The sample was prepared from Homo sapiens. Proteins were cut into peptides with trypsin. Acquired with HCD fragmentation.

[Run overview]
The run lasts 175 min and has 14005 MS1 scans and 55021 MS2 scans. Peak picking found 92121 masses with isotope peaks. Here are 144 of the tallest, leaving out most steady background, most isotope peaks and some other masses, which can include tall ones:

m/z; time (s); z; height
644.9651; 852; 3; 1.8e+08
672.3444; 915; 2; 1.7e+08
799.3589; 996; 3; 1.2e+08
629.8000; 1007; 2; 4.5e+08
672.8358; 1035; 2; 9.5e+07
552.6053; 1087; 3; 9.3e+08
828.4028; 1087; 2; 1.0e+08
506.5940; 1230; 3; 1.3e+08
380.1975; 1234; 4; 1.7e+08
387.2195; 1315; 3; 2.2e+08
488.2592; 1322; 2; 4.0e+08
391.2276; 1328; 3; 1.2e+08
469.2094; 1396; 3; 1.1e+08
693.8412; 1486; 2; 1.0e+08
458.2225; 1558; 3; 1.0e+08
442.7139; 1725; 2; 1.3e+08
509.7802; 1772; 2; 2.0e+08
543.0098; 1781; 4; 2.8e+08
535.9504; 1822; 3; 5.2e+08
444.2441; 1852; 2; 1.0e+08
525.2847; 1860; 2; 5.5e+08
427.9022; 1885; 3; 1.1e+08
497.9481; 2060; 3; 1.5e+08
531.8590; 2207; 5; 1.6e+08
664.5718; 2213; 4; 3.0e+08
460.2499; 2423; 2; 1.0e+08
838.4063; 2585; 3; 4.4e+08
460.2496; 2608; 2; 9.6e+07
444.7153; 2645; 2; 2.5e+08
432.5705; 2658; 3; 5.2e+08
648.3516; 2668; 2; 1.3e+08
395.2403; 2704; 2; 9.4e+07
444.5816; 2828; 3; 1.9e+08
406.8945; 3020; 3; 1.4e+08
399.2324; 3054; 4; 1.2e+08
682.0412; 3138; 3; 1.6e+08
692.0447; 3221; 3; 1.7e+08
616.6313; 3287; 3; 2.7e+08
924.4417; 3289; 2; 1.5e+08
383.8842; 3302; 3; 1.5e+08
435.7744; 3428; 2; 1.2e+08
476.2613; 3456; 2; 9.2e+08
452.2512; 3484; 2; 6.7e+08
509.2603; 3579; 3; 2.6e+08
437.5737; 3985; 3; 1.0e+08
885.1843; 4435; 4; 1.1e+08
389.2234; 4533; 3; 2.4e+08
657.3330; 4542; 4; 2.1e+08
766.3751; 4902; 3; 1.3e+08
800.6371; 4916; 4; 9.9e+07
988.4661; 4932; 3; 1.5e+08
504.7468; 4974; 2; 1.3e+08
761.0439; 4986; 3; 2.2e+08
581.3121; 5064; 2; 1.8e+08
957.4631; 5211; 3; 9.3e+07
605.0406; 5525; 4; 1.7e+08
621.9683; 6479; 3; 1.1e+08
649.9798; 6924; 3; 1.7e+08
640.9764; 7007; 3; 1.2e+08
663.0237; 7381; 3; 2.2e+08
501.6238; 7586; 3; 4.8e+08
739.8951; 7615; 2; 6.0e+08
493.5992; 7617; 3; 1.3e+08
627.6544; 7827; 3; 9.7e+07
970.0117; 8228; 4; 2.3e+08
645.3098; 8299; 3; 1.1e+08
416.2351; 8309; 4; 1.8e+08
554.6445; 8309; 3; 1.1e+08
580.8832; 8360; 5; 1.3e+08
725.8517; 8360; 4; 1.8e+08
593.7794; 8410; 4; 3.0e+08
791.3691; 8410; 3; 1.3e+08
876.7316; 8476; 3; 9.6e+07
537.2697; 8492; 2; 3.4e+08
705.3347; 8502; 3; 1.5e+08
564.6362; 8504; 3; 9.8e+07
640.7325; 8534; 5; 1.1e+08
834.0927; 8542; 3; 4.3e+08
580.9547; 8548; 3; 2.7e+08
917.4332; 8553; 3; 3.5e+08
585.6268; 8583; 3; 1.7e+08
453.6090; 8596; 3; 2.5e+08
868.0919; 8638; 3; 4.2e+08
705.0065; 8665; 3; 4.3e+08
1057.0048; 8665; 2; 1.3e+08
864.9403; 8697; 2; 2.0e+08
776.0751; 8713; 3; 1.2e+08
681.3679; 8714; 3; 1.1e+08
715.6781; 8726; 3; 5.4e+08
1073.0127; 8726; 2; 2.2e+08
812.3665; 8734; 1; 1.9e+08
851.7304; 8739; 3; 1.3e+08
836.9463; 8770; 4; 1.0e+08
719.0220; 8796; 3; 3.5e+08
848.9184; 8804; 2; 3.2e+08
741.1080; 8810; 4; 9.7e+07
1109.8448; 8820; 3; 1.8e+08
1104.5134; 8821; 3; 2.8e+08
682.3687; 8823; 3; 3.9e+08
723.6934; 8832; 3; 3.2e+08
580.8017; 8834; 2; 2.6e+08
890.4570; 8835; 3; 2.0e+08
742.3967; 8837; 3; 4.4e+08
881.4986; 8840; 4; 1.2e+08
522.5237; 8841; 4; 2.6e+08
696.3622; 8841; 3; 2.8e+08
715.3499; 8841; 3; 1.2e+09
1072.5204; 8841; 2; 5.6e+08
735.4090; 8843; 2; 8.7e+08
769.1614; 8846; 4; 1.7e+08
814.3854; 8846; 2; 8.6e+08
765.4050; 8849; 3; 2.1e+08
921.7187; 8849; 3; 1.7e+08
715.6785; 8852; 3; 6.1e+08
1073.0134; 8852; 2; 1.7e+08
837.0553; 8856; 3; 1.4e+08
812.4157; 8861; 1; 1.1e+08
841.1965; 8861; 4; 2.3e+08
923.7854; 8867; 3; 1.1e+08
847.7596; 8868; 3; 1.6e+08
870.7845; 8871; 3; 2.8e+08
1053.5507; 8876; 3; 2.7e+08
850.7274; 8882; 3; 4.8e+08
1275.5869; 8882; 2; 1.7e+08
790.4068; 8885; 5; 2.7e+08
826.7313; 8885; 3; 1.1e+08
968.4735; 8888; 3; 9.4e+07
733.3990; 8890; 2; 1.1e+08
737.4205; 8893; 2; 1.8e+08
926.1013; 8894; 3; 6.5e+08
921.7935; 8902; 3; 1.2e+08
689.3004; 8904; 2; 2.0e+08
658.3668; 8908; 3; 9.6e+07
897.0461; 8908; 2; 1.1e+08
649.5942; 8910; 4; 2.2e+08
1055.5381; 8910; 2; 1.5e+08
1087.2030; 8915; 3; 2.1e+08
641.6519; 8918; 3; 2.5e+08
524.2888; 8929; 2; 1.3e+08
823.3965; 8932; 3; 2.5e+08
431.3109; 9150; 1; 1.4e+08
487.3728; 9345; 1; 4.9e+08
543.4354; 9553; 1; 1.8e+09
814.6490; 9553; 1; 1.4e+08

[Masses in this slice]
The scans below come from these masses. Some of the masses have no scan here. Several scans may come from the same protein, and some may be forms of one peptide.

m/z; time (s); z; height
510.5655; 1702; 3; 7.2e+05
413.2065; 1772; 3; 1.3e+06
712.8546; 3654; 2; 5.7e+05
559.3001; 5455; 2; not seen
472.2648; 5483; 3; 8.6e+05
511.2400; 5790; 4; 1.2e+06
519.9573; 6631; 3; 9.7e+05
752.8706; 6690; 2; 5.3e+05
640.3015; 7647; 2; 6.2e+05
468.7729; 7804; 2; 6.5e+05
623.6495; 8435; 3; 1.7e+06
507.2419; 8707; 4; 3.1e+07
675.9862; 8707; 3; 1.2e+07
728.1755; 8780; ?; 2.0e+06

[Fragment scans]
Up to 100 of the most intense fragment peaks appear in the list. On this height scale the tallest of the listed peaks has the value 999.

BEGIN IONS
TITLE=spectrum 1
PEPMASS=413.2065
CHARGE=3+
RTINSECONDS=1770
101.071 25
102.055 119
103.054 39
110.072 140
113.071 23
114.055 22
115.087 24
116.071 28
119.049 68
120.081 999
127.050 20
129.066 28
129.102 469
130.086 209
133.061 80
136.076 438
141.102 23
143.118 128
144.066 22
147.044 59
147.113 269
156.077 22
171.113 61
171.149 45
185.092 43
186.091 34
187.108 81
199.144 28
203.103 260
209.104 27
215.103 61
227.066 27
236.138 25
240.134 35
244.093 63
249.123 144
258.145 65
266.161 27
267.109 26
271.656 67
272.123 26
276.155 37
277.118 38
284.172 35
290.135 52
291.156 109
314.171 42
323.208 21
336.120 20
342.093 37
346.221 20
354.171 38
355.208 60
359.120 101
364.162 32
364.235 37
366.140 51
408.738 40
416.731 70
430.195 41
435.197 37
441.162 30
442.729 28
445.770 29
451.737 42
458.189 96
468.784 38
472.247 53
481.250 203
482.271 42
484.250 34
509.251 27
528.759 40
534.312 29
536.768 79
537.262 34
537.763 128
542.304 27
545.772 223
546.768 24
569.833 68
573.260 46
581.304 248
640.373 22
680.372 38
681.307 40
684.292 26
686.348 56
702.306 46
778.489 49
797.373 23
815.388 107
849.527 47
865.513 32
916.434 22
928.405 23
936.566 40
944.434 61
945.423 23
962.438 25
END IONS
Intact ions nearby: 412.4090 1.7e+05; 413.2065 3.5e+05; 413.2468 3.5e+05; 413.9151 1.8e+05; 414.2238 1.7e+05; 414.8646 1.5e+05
Top hit: FEESRAELEK
Chance of being right: 98%
From: Nesprin-1 (SYNE1, Q8NF91)
Annotated peaks:
102.055 → immonium E
120.081 → immonium F
129.102 → y1-H2O
130.086 → y1-NH3
147.113 → y1
249.123 → a2
258.145 → y2-H2O
276.155 → y2
277.118 → b2
314.171 → int(AEL)
416.731 → y7++
472.247 → y8-H2O++
481.250 → y8++
536.768 → y9-H2O++
537.262 → y9-NH3++
545.772 → y9++
945.423 → b8-NH3

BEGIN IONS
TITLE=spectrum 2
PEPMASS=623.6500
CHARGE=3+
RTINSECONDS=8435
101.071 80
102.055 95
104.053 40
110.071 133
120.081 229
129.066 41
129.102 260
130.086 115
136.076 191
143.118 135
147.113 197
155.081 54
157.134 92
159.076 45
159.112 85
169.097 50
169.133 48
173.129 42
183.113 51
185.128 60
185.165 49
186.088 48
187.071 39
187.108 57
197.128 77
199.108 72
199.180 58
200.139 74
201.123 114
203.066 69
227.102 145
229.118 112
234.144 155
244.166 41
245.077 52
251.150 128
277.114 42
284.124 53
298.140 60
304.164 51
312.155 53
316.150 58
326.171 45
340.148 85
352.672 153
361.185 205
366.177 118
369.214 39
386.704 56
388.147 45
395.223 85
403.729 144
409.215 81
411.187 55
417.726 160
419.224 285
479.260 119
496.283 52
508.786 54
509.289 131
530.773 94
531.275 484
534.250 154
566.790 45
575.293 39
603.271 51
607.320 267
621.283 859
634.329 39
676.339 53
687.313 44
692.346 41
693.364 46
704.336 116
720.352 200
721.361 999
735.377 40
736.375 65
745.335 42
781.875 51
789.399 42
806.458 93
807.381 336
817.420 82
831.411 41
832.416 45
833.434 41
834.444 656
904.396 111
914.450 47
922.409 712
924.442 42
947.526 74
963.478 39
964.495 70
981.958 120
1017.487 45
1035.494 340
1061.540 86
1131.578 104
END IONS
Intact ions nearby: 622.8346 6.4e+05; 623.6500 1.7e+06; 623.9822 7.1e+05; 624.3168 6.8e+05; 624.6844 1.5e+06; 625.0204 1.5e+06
Top hit: LHDLQNILDSVSDGQSK
Chance of being right: 99%
From: Nesprin-1 (SYNE1, Q8NF91)
Annotated peaks:
101.071 → immonium Q
110.071 → immonium H
129.102 → y1-H2O
130.086 → y1-NH3
147.113 → y1
159.112 → int(SV-CO)
169.097 → int(SV-H2O)
186.088 → int(GQ)
187.108 → int(SV)
201.123 → int(DL-CO)
203.066 → int(DS)
229.118 → int(DL)
234.144 → y2
251.150 → b2
298.140 → int(LDS-H2O)
304.164 → b5++
316.150 → int(LDS)
352.672 → b6-NH3++
361.185 → b6++
366.177 → b3
388.147 → int(SDGQ)
409.215 → b7-NH3++
417.726 → b7++
419.224 → y4
479.260 → b4
534.250 → y5
575.293 → b10++
603.271 → y6-H2O
607.320 → b5
621.283 → y6
693.364 → a6
704.336 → b6-NH3
720.352 → y7
721.361 → b6
807.381 → y8
817.420 → b7-NH3
834.444 → b7
904.396 → y9-H2O
922.409 → y9
947.526 → b8
1017.487 → y10-H2O
1035.494 → y10
1131.578 → b10-H2O

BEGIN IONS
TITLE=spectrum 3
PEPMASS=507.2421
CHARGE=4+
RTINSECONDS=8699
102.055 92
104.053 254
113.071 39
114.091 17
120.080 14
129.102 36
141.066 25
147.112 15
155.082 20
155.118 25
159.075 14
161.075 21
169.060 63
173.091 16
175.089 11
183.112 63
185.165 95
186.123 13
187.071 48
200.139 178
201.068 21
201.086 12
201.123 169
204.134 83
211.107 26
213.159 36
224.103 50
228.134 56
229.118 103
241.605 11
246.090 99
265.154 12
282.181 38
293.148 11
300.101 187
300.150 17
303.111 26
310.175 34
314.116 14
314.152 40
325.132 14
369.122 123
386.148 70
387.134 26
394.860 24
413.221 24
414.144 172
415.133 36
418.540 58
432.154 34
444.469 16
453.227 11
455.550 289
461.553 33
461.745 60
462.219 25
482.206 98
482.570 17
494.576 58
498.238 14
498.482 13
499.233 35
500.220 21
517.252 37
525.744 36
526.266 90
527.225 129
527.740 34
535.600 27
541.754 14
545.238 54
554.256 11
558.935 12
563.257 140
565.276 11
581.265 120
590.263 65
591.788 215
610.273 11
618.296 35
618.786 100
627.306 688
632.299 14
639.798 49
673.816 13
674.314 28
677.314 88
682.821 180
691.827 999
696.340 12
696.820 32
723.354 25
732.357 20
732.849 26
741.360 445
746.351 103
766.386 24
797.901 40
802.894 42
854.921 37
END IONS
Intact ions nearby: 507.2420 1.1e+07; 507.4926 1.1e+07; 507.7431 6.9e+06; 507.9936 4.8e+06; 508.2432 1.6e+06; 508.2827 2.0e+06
Top hit: EGMNIVEAMERFGSRN(deam)GK
Chance of being right: 95%
From: Peptidyl-prolyl cis-trans isomerase A (PPIA, P62937)
Annotated peaks:
102.055 → a1
104.053 → immonium M
120.080 → immonium F
129.102 → y1-H2O
147.112 → y1
159.075 → a2
169.060 → b2-H2O
173.091 → int(EA-CO)
185.165 → int(IV-CO)
186.123 → y2-H2O
187.071 → b2
200.139 → int(NI-CO)
201.086 → int(EA)
201.123 → int(VE-CO)
204.134 → y2
211.107 → int(VE-H2O)
213.159 → int(IV)
228.134 → int(NI)
229.118 → int(VE)
246.090 → int(MN)
300.101 → b3-H2O
303.111 → int(GMN)
394.860 → y10+++
414.144 → b4-H2O
418.540 → y11+++
432.154 → b4
453.227 → y8-NH3++
461.553 → y12+++
461.745 → y8++
494.576 → y13+++
526.266 → y9++
527.225 → b5-H2O
545.238 → b5
591.788 → y10++
618.296 → y11-H2O++
618.786 → y11-NH3++
627.306 → y11++
682.821 → y12-H2O++
691.827 → y12++
732.357 → y13-H2O++
732.849 → y13-NH3++
741.360 → y13++
766.386 → y7
797.901 → y14++
854.921 → y15++

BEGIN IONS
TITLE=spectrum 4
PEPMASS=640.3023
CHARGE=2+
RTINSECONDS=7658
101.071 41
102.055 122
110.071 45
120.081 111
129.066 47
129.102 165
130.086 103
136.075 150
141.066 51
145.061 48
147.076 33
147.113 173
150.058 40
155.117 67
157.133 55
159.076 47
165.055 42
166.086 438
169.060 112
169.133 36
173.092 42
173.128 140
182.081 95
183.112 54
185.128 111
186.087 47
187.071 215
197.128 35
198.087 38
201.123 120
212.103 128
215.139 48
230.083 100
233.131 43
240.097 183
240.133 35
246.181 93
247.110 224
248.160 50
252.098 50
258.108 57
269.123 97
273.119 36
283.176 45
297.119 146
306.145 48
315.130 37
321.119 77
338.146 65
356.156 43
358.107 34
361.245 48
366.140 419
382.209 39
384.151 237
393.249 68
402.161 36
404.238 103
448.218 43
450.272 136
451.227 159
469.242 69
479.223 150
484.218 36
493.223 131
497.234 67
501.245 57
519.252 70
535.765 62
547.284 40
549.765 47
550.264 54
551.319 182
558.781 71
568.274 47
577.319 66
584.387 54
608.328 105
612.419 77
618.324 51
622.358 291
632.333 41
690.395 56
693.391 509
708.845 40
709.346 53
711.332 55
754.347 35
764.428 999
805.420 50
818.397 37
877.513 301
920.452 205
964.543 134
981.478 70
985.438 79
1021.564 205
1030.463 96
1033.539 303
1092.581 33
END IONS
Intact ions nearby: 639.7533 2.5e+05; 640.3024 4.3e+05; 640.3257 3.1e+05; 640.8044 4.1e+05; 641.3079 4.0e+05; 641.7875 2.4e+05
Top hit: no peptide assigned

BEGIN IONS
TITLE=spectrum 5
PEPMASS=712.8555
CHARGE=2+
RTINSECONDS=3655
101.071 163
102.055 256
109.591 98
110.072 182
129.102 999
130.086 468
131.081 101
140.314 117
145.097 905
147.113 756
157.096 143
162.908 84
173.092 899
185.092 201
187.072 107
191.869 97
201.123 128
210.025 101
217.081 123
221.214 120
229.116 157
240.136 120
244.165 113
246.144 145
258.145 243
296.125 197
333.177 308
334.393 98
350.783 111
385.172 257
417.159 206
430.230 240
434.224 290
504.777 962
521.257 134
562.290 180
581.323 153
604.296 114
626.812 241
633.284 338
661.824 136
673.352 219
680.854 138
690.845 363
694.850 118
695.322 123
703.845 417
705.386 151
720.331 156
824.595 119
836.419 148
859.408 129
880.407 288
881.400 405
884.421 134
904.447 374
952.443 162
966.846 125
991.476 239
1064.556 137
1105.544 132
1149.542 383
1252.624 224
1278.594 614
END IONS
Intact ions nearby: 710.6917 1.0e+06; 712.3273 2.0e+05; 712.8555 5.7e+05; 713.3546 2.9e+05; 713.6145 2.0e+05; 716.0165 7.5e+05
Top hit: TAEN(deam)FRALSTGEK
Chance of being right: 99%
From: Peptidyl-prolyl cis-trans isomerase A (PPIA, P62937) (or a close relative)
Annotated peaks:
102.055 → immonium E
129.102 → y1-H2O
130.086 → y1-NH3
145.097 → a2
147.113 → y1
173.092 → b2
187.072 → int(GE)
201.123 → int(LS)
258.145 → y2-H2O
333.177 → y3
417.159 → b4
434.224 → y4
504.777 → y9++
521.257 → y5
562.290 → y10++
626.812 → y11++
703.845 → precursor-H2O++
720.331 → b6
904.447 → b8
991.476 → b9
1149.542 → b11
1252.624 → y11
1278.594 → b12

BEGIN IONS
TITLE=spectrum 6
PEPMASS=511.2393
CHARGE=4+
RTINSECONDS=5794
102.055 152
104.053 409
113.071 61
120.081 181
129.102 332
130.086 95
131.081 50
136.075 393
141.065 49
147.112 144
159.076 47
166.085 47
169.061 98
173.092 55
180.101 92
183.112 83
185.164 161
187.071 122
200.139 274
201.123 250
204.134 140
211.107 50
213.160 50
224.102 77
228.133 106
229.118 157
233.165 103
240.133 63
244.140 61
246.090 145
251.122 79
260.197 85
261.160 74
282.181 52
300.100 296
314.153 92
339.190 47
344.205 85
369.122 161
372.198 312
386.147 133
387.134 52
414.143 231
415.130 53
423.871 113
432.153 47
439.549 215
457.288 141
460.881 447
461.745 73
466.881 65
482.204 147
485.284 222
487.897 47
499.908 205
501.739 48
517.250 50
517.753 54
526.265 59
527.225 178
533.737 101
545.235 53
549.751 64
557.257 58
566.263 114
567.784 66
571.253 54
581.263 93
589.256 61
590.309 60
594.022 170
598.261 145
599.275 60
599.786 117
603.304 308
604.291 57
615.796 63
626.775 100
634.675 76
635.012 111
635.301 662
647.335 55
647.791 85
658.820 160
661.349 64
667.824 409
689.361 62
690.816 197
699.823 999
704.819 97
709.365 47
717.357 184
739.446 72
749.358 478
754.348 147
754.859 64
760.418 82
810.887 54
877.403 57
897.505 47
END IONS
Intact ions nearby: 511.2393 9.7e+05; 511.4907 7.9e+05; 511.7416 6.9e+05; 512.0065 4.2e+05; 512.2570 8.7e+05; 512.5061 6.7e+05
Relative to scan 3, this peptide measures about 15.99 Da heavier. Recurring here: that scan's b2, b4, b5, y1, y2, y8++ and y9++. Moved by the same mass, divided by the ion's charge: scan 3's y10++ to 599.786, y11++ to 635.301, y11+++ to 423.871, y12++ to 699.823, y12+++ to 466.881.
Top hit: EGMNIVEAM(ox)ERFGSRN(deam)GK
Chance of being right: 95%
From: Peptidyl-prolyl cis-trans isomerase A (PPIA, P62937)
Annotated peaks:
102.055 → a1
104.053 → immonium M
120.081 → immonium F
129.102 → y1-H2O
130.086 → y1-NH3
147.112 → y1
159.076 → a2
169.061 → b2-H2O
187.071 → b2
204.134 → y2
300.100 → b3-H2O
414.143 → b4-H2O
415.130 → b4-NH3
423.871 → y11+++
432.153 → b4
461.745 → y8++
466.881 → y12+++
499.908 → y13+++
517.753 → y9-NH3++
526.265 → y9++
527.225 → b5-H2O
545.235 → b5
567.784 → y10-CH4SO++
599.786 → y10++
603.304 → y11-CH4SO++
635.301 → y11++
667.824 → y12-CH4SO++
690.816 → y12-H2O++
699.823 → y12++
717.357 → y13-CH4SO++
749.358 → y13++

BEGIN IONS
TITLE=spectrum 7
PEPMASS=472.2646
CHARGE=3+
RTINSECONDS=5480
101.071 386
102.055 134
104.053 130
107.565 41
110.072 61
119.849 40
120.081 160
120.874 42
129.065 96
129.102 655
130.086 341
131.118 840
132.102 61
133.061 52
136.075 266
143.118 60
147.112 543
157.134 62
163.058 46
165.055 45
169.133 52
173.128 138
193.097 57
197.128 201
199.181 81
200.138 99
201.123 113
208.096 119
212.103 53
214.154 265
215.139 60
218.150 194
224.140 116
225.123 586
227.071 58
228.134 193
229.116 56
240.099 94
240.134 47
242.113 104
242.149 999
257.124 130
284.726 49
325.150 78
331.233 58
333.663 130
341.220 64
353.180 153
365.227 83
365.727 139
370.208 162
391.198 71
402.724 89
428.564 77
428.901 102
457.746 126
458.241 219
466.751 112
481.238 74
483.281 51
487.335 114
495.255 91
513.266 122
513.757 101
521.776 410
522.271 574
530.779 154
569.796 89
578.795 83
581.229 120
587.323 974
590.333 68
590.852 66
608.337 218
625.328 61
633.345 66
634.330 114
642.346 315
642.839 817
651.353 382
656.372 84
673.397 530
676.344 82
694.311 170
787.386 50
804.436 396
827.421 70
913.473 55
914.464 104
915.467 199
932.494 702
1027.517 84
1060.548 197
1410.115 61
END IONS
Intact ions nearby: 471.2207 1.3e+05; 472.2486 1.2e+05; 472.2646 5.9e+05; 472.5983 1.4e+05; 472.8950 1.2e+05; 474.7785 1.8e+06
Top hit: IQLQQMGERLAK
Chance of being right: 99%
From: Nesprin-1 (SYNE1, Q8NF91)
Annotated peaks:
101.071 → immonium Q
102.055 → immonium E
104.053 → immonium M
129.102 → y1-H2O
130.086 → y1-NH3
147.112 → y1
200.138 → y2-H2O
201.123 → y2-NH3
214.154 → a2
218.150 → y2
224.140 → b2-H2O
225.123 → b2-NH3
242.149 → b2
257.124 → int(QQ)
331.233 → y3
370.208 → int(QLQ)
402.724 → y7++
457.746 → y8-H2O++
458.241 → y8-NH3++
466.751 → y8++
487.335 → y4
521.776 → y9-H2O++
522.271 → y9-NH3++
530.779 → y9++
587.323 → y10++
642.346 → y11-H2O++
642.839 → y11-NH3++
651.353 → y11++
656.372 → y6-NH3
673.397 → y6
804.436 → y7
915.467 → y8-NH3
932.494 → y8
1060.548 → y9
Another precursor seems to contribute: AEHDQLLLNYAK [z=3] - y4 495.255, b5 581.229, y5 608.337, b6 694.311

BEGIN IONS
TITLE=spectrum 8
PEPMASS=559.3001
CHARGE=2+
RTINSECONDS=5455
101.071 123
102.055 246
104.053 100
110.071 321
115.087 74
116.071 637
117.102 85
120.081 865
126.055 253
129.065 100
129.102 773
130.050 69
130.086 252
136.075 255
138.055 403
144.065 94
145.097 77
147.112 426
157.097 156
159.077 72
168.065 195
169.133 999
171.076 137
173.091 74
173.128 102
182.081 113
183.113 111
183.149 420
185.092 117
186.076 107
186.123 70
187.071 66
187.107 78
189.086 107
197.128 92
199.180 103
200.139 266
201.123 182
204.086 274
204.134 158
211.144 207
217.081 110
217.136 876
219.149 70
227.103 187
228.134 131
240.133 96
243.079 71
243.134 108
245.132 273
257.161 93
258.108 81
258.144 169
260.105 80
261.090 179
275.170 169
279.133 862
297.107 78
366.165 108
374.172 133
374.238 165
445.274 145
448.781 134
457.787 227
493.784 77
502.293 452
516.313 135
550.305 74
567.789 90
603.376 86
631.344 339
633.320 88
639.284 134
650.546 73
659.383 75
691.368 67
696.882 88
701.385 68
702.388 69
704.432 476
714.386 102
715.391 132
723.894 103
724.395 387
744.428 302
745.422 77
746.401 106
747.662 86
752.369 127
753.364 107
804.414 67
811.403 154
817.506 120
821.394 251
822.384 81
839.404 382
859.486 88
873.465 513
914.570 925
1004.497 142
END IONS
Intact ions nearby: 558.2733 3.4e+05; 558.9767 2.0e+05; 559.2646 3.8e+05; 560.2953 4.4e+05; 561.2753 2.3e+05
Top hit: LMELDAAVQK
Chance of being right: 99%
From: Nesprin-1 (SYNE1, Q8NF91)
Annotated peaks:
101.071 → immonium Q
102.055 → immonium E
104.053 → immonium M
129.102 → y1-H2O
130.086 → y1-NH3
147.112 → y1
217.136 → a2
245.132 → b2
257.161 → y2-H2O
258.108 → int(DAA)
258.144 → y2-NH3
275.170 → y2
374.172 → b3
374.238 → y3
445.274 → y4
516.313 → y5
631.344 → y6
744.428 → y7
873.465 → y8
1004.497 → y9

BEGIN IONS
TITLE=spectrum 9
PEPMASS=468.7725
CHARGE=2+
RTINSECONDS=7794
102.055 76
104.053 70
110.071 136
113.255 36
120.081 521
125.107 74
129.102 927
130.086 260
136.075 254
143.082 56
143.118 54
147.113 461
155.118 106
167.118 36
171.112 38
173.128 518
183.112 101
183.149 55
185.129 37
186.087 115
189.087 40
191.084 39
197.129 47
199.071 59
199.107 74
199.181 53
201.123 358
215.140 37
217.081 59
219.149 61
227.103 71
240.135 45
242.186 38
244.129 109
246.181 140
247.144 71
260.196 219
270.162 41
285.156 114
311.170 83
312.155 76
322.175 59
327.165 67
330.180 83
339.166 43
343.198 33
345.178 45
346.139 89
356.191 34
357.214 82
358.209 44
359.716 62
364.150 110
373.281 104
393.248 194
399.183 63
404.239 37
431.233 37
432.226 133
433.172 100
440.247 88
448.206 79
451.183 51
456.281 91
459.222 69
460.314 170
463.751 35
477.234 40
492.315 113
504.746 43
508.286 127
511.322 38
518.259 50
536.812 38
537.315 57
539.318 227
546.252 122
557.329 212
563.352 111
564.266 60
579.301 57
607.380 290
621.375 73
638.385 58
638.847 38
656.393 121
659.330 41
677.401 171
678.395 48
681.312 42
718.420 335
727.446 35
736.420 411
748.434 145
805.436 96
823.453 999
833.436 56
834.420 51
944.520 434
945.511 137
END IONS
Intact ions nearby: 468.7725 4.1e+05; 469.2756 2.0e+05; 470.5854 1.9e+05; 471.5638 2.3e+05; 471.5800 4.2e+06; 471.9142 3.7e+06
Top hit: LSEFSLLK
Chance of being right: 99%
From: Nesprin-1 (SYNE1, Q8NF91)
Annotated peaks:
102.055 → immonium E
120.081 → immonium F
129.102 → y1-H2O
130.086 → y1-NH3
147.113 → y1
173.128 → a2
183.112 → b2-H2O
189.087 → int(SE-CO)
199.071 → int(SE-H2O)
201.123 → b2
217.081 → int(SE)
242.186 → y2-H2O
260.196 → y2
312.155 → b3-H2O
346.139 → int(SEF-H2O)
364.150 → int(SEF)
373.281 → y3
451.183 → int(SEFS)
459.222 → b4-H2O
460.314 → y4
477.234 → b4
546.252 → b5-H2O
564.266 → b5
607.380 → y5
718.420 → y6-H2O
736.420 → y6
805.436 → y7-H2O
823.453 → y7

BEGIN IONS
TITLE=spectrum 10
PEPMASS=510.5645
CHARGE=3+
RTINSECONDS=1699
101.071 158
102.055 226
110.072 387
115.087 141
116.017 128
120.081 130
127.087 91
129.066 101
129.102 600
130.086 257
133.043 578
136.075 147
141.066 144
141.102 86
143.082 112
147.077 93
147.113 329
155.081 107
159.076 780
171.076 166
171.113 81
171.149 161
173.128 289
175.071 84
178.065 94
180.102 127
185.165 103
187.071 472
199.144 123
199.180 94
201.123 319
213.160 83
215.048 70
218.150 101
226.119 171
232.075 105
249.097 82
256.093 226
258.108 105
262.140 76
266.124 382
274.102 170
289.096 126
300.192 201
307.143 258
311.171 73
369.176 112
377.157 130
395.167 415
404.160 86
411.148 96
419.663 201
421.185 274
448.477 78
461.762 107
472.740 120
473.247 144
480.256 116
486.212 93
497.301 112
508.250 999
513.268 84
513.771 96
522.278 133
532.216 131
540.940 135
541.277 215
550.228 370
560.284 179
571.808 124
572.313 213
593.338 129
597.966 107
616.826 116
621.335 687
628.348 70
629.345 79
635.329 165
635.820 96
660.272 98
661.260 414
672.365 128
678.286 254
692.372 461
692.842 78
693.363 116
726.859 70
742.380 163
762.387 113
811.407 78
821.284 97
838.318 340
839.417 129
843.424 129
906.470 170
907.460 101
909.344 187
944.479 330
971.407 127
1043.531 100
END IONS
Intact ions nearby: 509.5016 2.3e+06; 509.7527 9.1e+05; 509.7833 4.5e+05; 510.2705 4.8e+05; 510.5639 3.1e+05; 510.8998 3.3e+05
Top hit: HQELLAC(cam)QENC(cam)K
Chance of being right: 99%
From: Nesprin-1 (SYNE1, Q8NF91)
Annotated peaks:
101.071 → immonium Q
102.055 → immonium E
110.072 → immonium H
129.102 → y1-H2O
130.086 → y1-NH3
133.043 → immonium C(cam)
147.113 → y1
249.097 → b2-NH3
266.124 → b2
307.143 → y2
311.171 → b5++
377.157 → b3-H2O
395.167 → b3
404.160 → y3-NH3
411.148 → y6-NH3++
419.663 → y6++
421.185 → y3
480.256 → a4
508.250 → b4
532.216 → y4-H2O
550.228 → y4
593.338 → a5
621.335 → b5
660.272 → y5-H2O
661.260 → y5-NH3
678.286 → y5
692.372 → b6
821.284 → y6-NH3
838.318 → y6

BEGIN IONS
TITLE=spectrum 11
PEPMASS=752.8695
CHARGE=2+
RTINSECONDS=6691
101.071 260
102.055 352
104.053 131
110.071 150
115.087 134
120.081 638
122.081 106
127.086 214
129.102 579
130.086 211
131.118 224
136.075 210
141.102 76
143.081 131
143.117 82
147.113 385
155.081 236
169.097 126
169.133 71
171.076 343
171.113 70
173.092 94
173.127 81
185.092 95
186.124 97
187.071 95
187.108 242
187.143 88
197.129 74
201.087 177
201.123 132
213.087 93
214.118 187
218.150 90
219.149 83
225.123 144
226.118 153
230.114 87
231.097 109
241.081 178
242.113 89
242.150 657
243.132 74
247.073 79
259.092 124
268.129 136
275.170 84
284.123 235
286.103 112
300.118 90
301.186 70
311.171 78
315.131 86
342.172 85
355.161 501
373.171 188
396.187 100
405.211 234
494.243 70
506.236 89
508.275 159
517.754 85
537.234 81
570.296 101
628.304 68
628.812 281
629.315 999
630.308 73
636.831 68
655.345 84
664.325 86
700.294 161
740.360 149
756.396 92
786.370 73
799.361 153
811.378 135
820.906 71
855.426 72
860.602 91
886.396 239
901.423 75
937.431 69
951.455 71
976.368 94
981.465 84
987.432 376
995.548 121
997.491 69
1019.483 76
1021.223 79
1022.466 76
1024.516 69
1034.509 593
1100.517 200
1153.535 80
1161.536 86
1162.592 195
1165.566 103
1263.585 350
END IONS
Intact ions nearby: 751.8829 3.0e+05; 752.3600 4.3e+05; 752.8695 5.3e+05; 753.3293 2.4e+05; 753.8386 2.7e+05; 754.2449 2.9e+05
Top hit: LQYLTSVYC(cam)TEK
Chance of being right: 99%
From: Nesprin-1 (SYNE1, Q8NF91)
Annotated peaks:
101.071 → immonium Q
102.055 → immonium E
129.102 → y1-H2O
130.086 → y1-NH3
136.075 → immonium Y
147.113 → y1
225.123 → b2-NH3
242.150 → b2
405.211 → b3
537.234 → y4
700.294 → y5
799.361 → y6
886.396 → y7
987.432 → y8
1100.517 → y9
1263.585 → y10

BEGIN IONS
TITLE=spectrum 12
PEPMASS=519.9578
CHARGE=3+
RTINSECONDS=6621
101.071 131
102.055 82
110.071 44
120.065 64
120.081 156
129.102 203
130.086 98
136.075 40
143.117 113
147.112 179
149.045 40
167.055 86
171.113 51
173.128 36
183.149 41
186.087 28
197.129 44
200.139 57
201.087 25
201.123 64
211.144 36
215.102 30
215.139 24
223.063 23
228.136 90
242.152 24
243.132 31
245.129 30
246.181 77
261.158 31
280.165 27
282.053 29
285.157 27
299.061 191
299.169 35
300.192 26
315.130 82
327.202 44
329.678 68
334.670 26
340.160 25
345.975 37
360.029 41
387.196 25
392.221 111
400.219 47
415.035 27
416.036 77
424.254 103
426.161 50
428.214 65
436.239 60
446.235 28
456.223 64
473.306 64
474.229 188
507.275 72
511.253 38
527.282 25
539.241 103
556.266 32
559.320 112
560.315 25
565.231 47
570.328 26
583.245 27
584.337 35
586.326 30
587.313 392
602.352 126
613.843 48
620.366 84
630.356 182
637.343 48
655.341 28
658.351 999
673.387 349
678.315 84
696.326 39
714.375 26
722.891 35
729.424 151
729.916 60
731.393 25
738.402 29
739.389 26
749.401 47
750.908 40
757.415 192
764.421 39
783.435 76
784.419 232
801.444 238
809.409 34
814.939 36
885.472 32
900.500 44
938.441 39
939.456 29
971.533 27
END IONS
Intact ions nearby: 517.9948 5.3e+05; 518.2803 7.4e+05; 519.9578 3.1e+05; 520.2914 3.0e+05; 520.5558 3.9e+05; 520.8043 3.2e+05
Top hit: RTESIAVQAENLVK
Chance of being right: 99%
From: Nesprin-1 (SYNE1, Q8NF91)
Annotated peaks:
101.071 → immonium Q
102.055 → immonium E
129.102 → y1-H2O
130.086 → y1-NH3
143.117 → int(AV-CO)
147.112 → y1
171.113 → int(AV)
173.128 → int(SI-CO)
200.139 → int(VQ-CO)
201.123 → int(SI)
228.136 → int(VQ)
246.181 → y2
285.157 → b5-H2O++
299.169 → int(AVQ)
315.130 → int(AEN)
327.202 → int(NLV)
329.678 → b6++
387.196 → b3
392.221 → y7-H2O++
428.214 → int(VQAE)
446.235 → a4
456.223 → b4-H2O
473.306 → y4
474.229 → b4
559.320 → a5
584.337 → y5-H2O
586.326 → y11++
587.313 → b5
602.352 → y5
630.356 → a6
658.351 → b6
673.387 → y6
729.424 → a7
757.415 → b7
783.435 → y7-H2O
784.419 → y7-NH3
801.444 → y7
885.472 → b8
900.500 → y8
971.533 → y9
Another precursor seems to contribute: AEHASSLLELASTTK [z=3] - b2 201.087, y4 436.239, y5 507.275, b6 583.245, b7 696.326, y7 749.401, b8 809.409

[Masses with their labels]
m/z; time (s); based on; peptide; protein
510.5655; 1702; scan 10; HQELLAC(cam)QENC(cam)K; SYNE1
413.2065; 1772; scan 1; FEESRAELEK; SYNE1
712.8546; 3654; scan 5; TAEN(deam)FRALSTGEK; PPIA (or a close relative)
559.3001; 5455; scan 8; LMELDAAVQK; SYNE1
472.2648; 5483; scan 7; IQLQQMGERLAK; SYNE1
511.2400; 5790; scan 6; EGMNIVEAM(ox)ERFGSRN(deam)GK; PPIA
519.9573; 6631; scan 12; RTESIAVQAENLVK; SYNE1
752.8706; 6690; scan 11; LQYLTSVYC(cam)TEK; SYNE1
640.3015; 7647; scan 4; unlabelled; -
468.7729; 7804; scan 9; LSEFSLLK; SYNE1
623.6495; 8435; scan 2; LHDLQNILDSVSDGQSK; SYNE1
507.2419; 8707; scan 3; EGMNIVEAMERFGSRN(deam)GK; PPIA
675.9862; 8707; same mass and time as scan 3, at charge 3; EGMNIVEAMERFGSRN(deam)GK; PPIA
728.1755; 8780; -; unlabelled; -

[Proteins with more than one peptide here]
- Scans 1, 2, 7, 8, 9, 10, 11 and 12: 8 peptides of Nesprin-1 (SYNE1, Q8NF91). These scans cover residues 855-866, 932-941, 1388-1401, 2446-2462, 5124-5131, 5476-5485, 5590-5601 and 7834-7845 of its 8797 residues.
- Scans 3, 5 and 6: 2 peptides of Peptidyl-prolyl cis-trans isomerase A (PPIA, P62937). These scans cover residues 32-44 and 134-151 of its 165 residues. 1 of the peptides could also come from a close relative.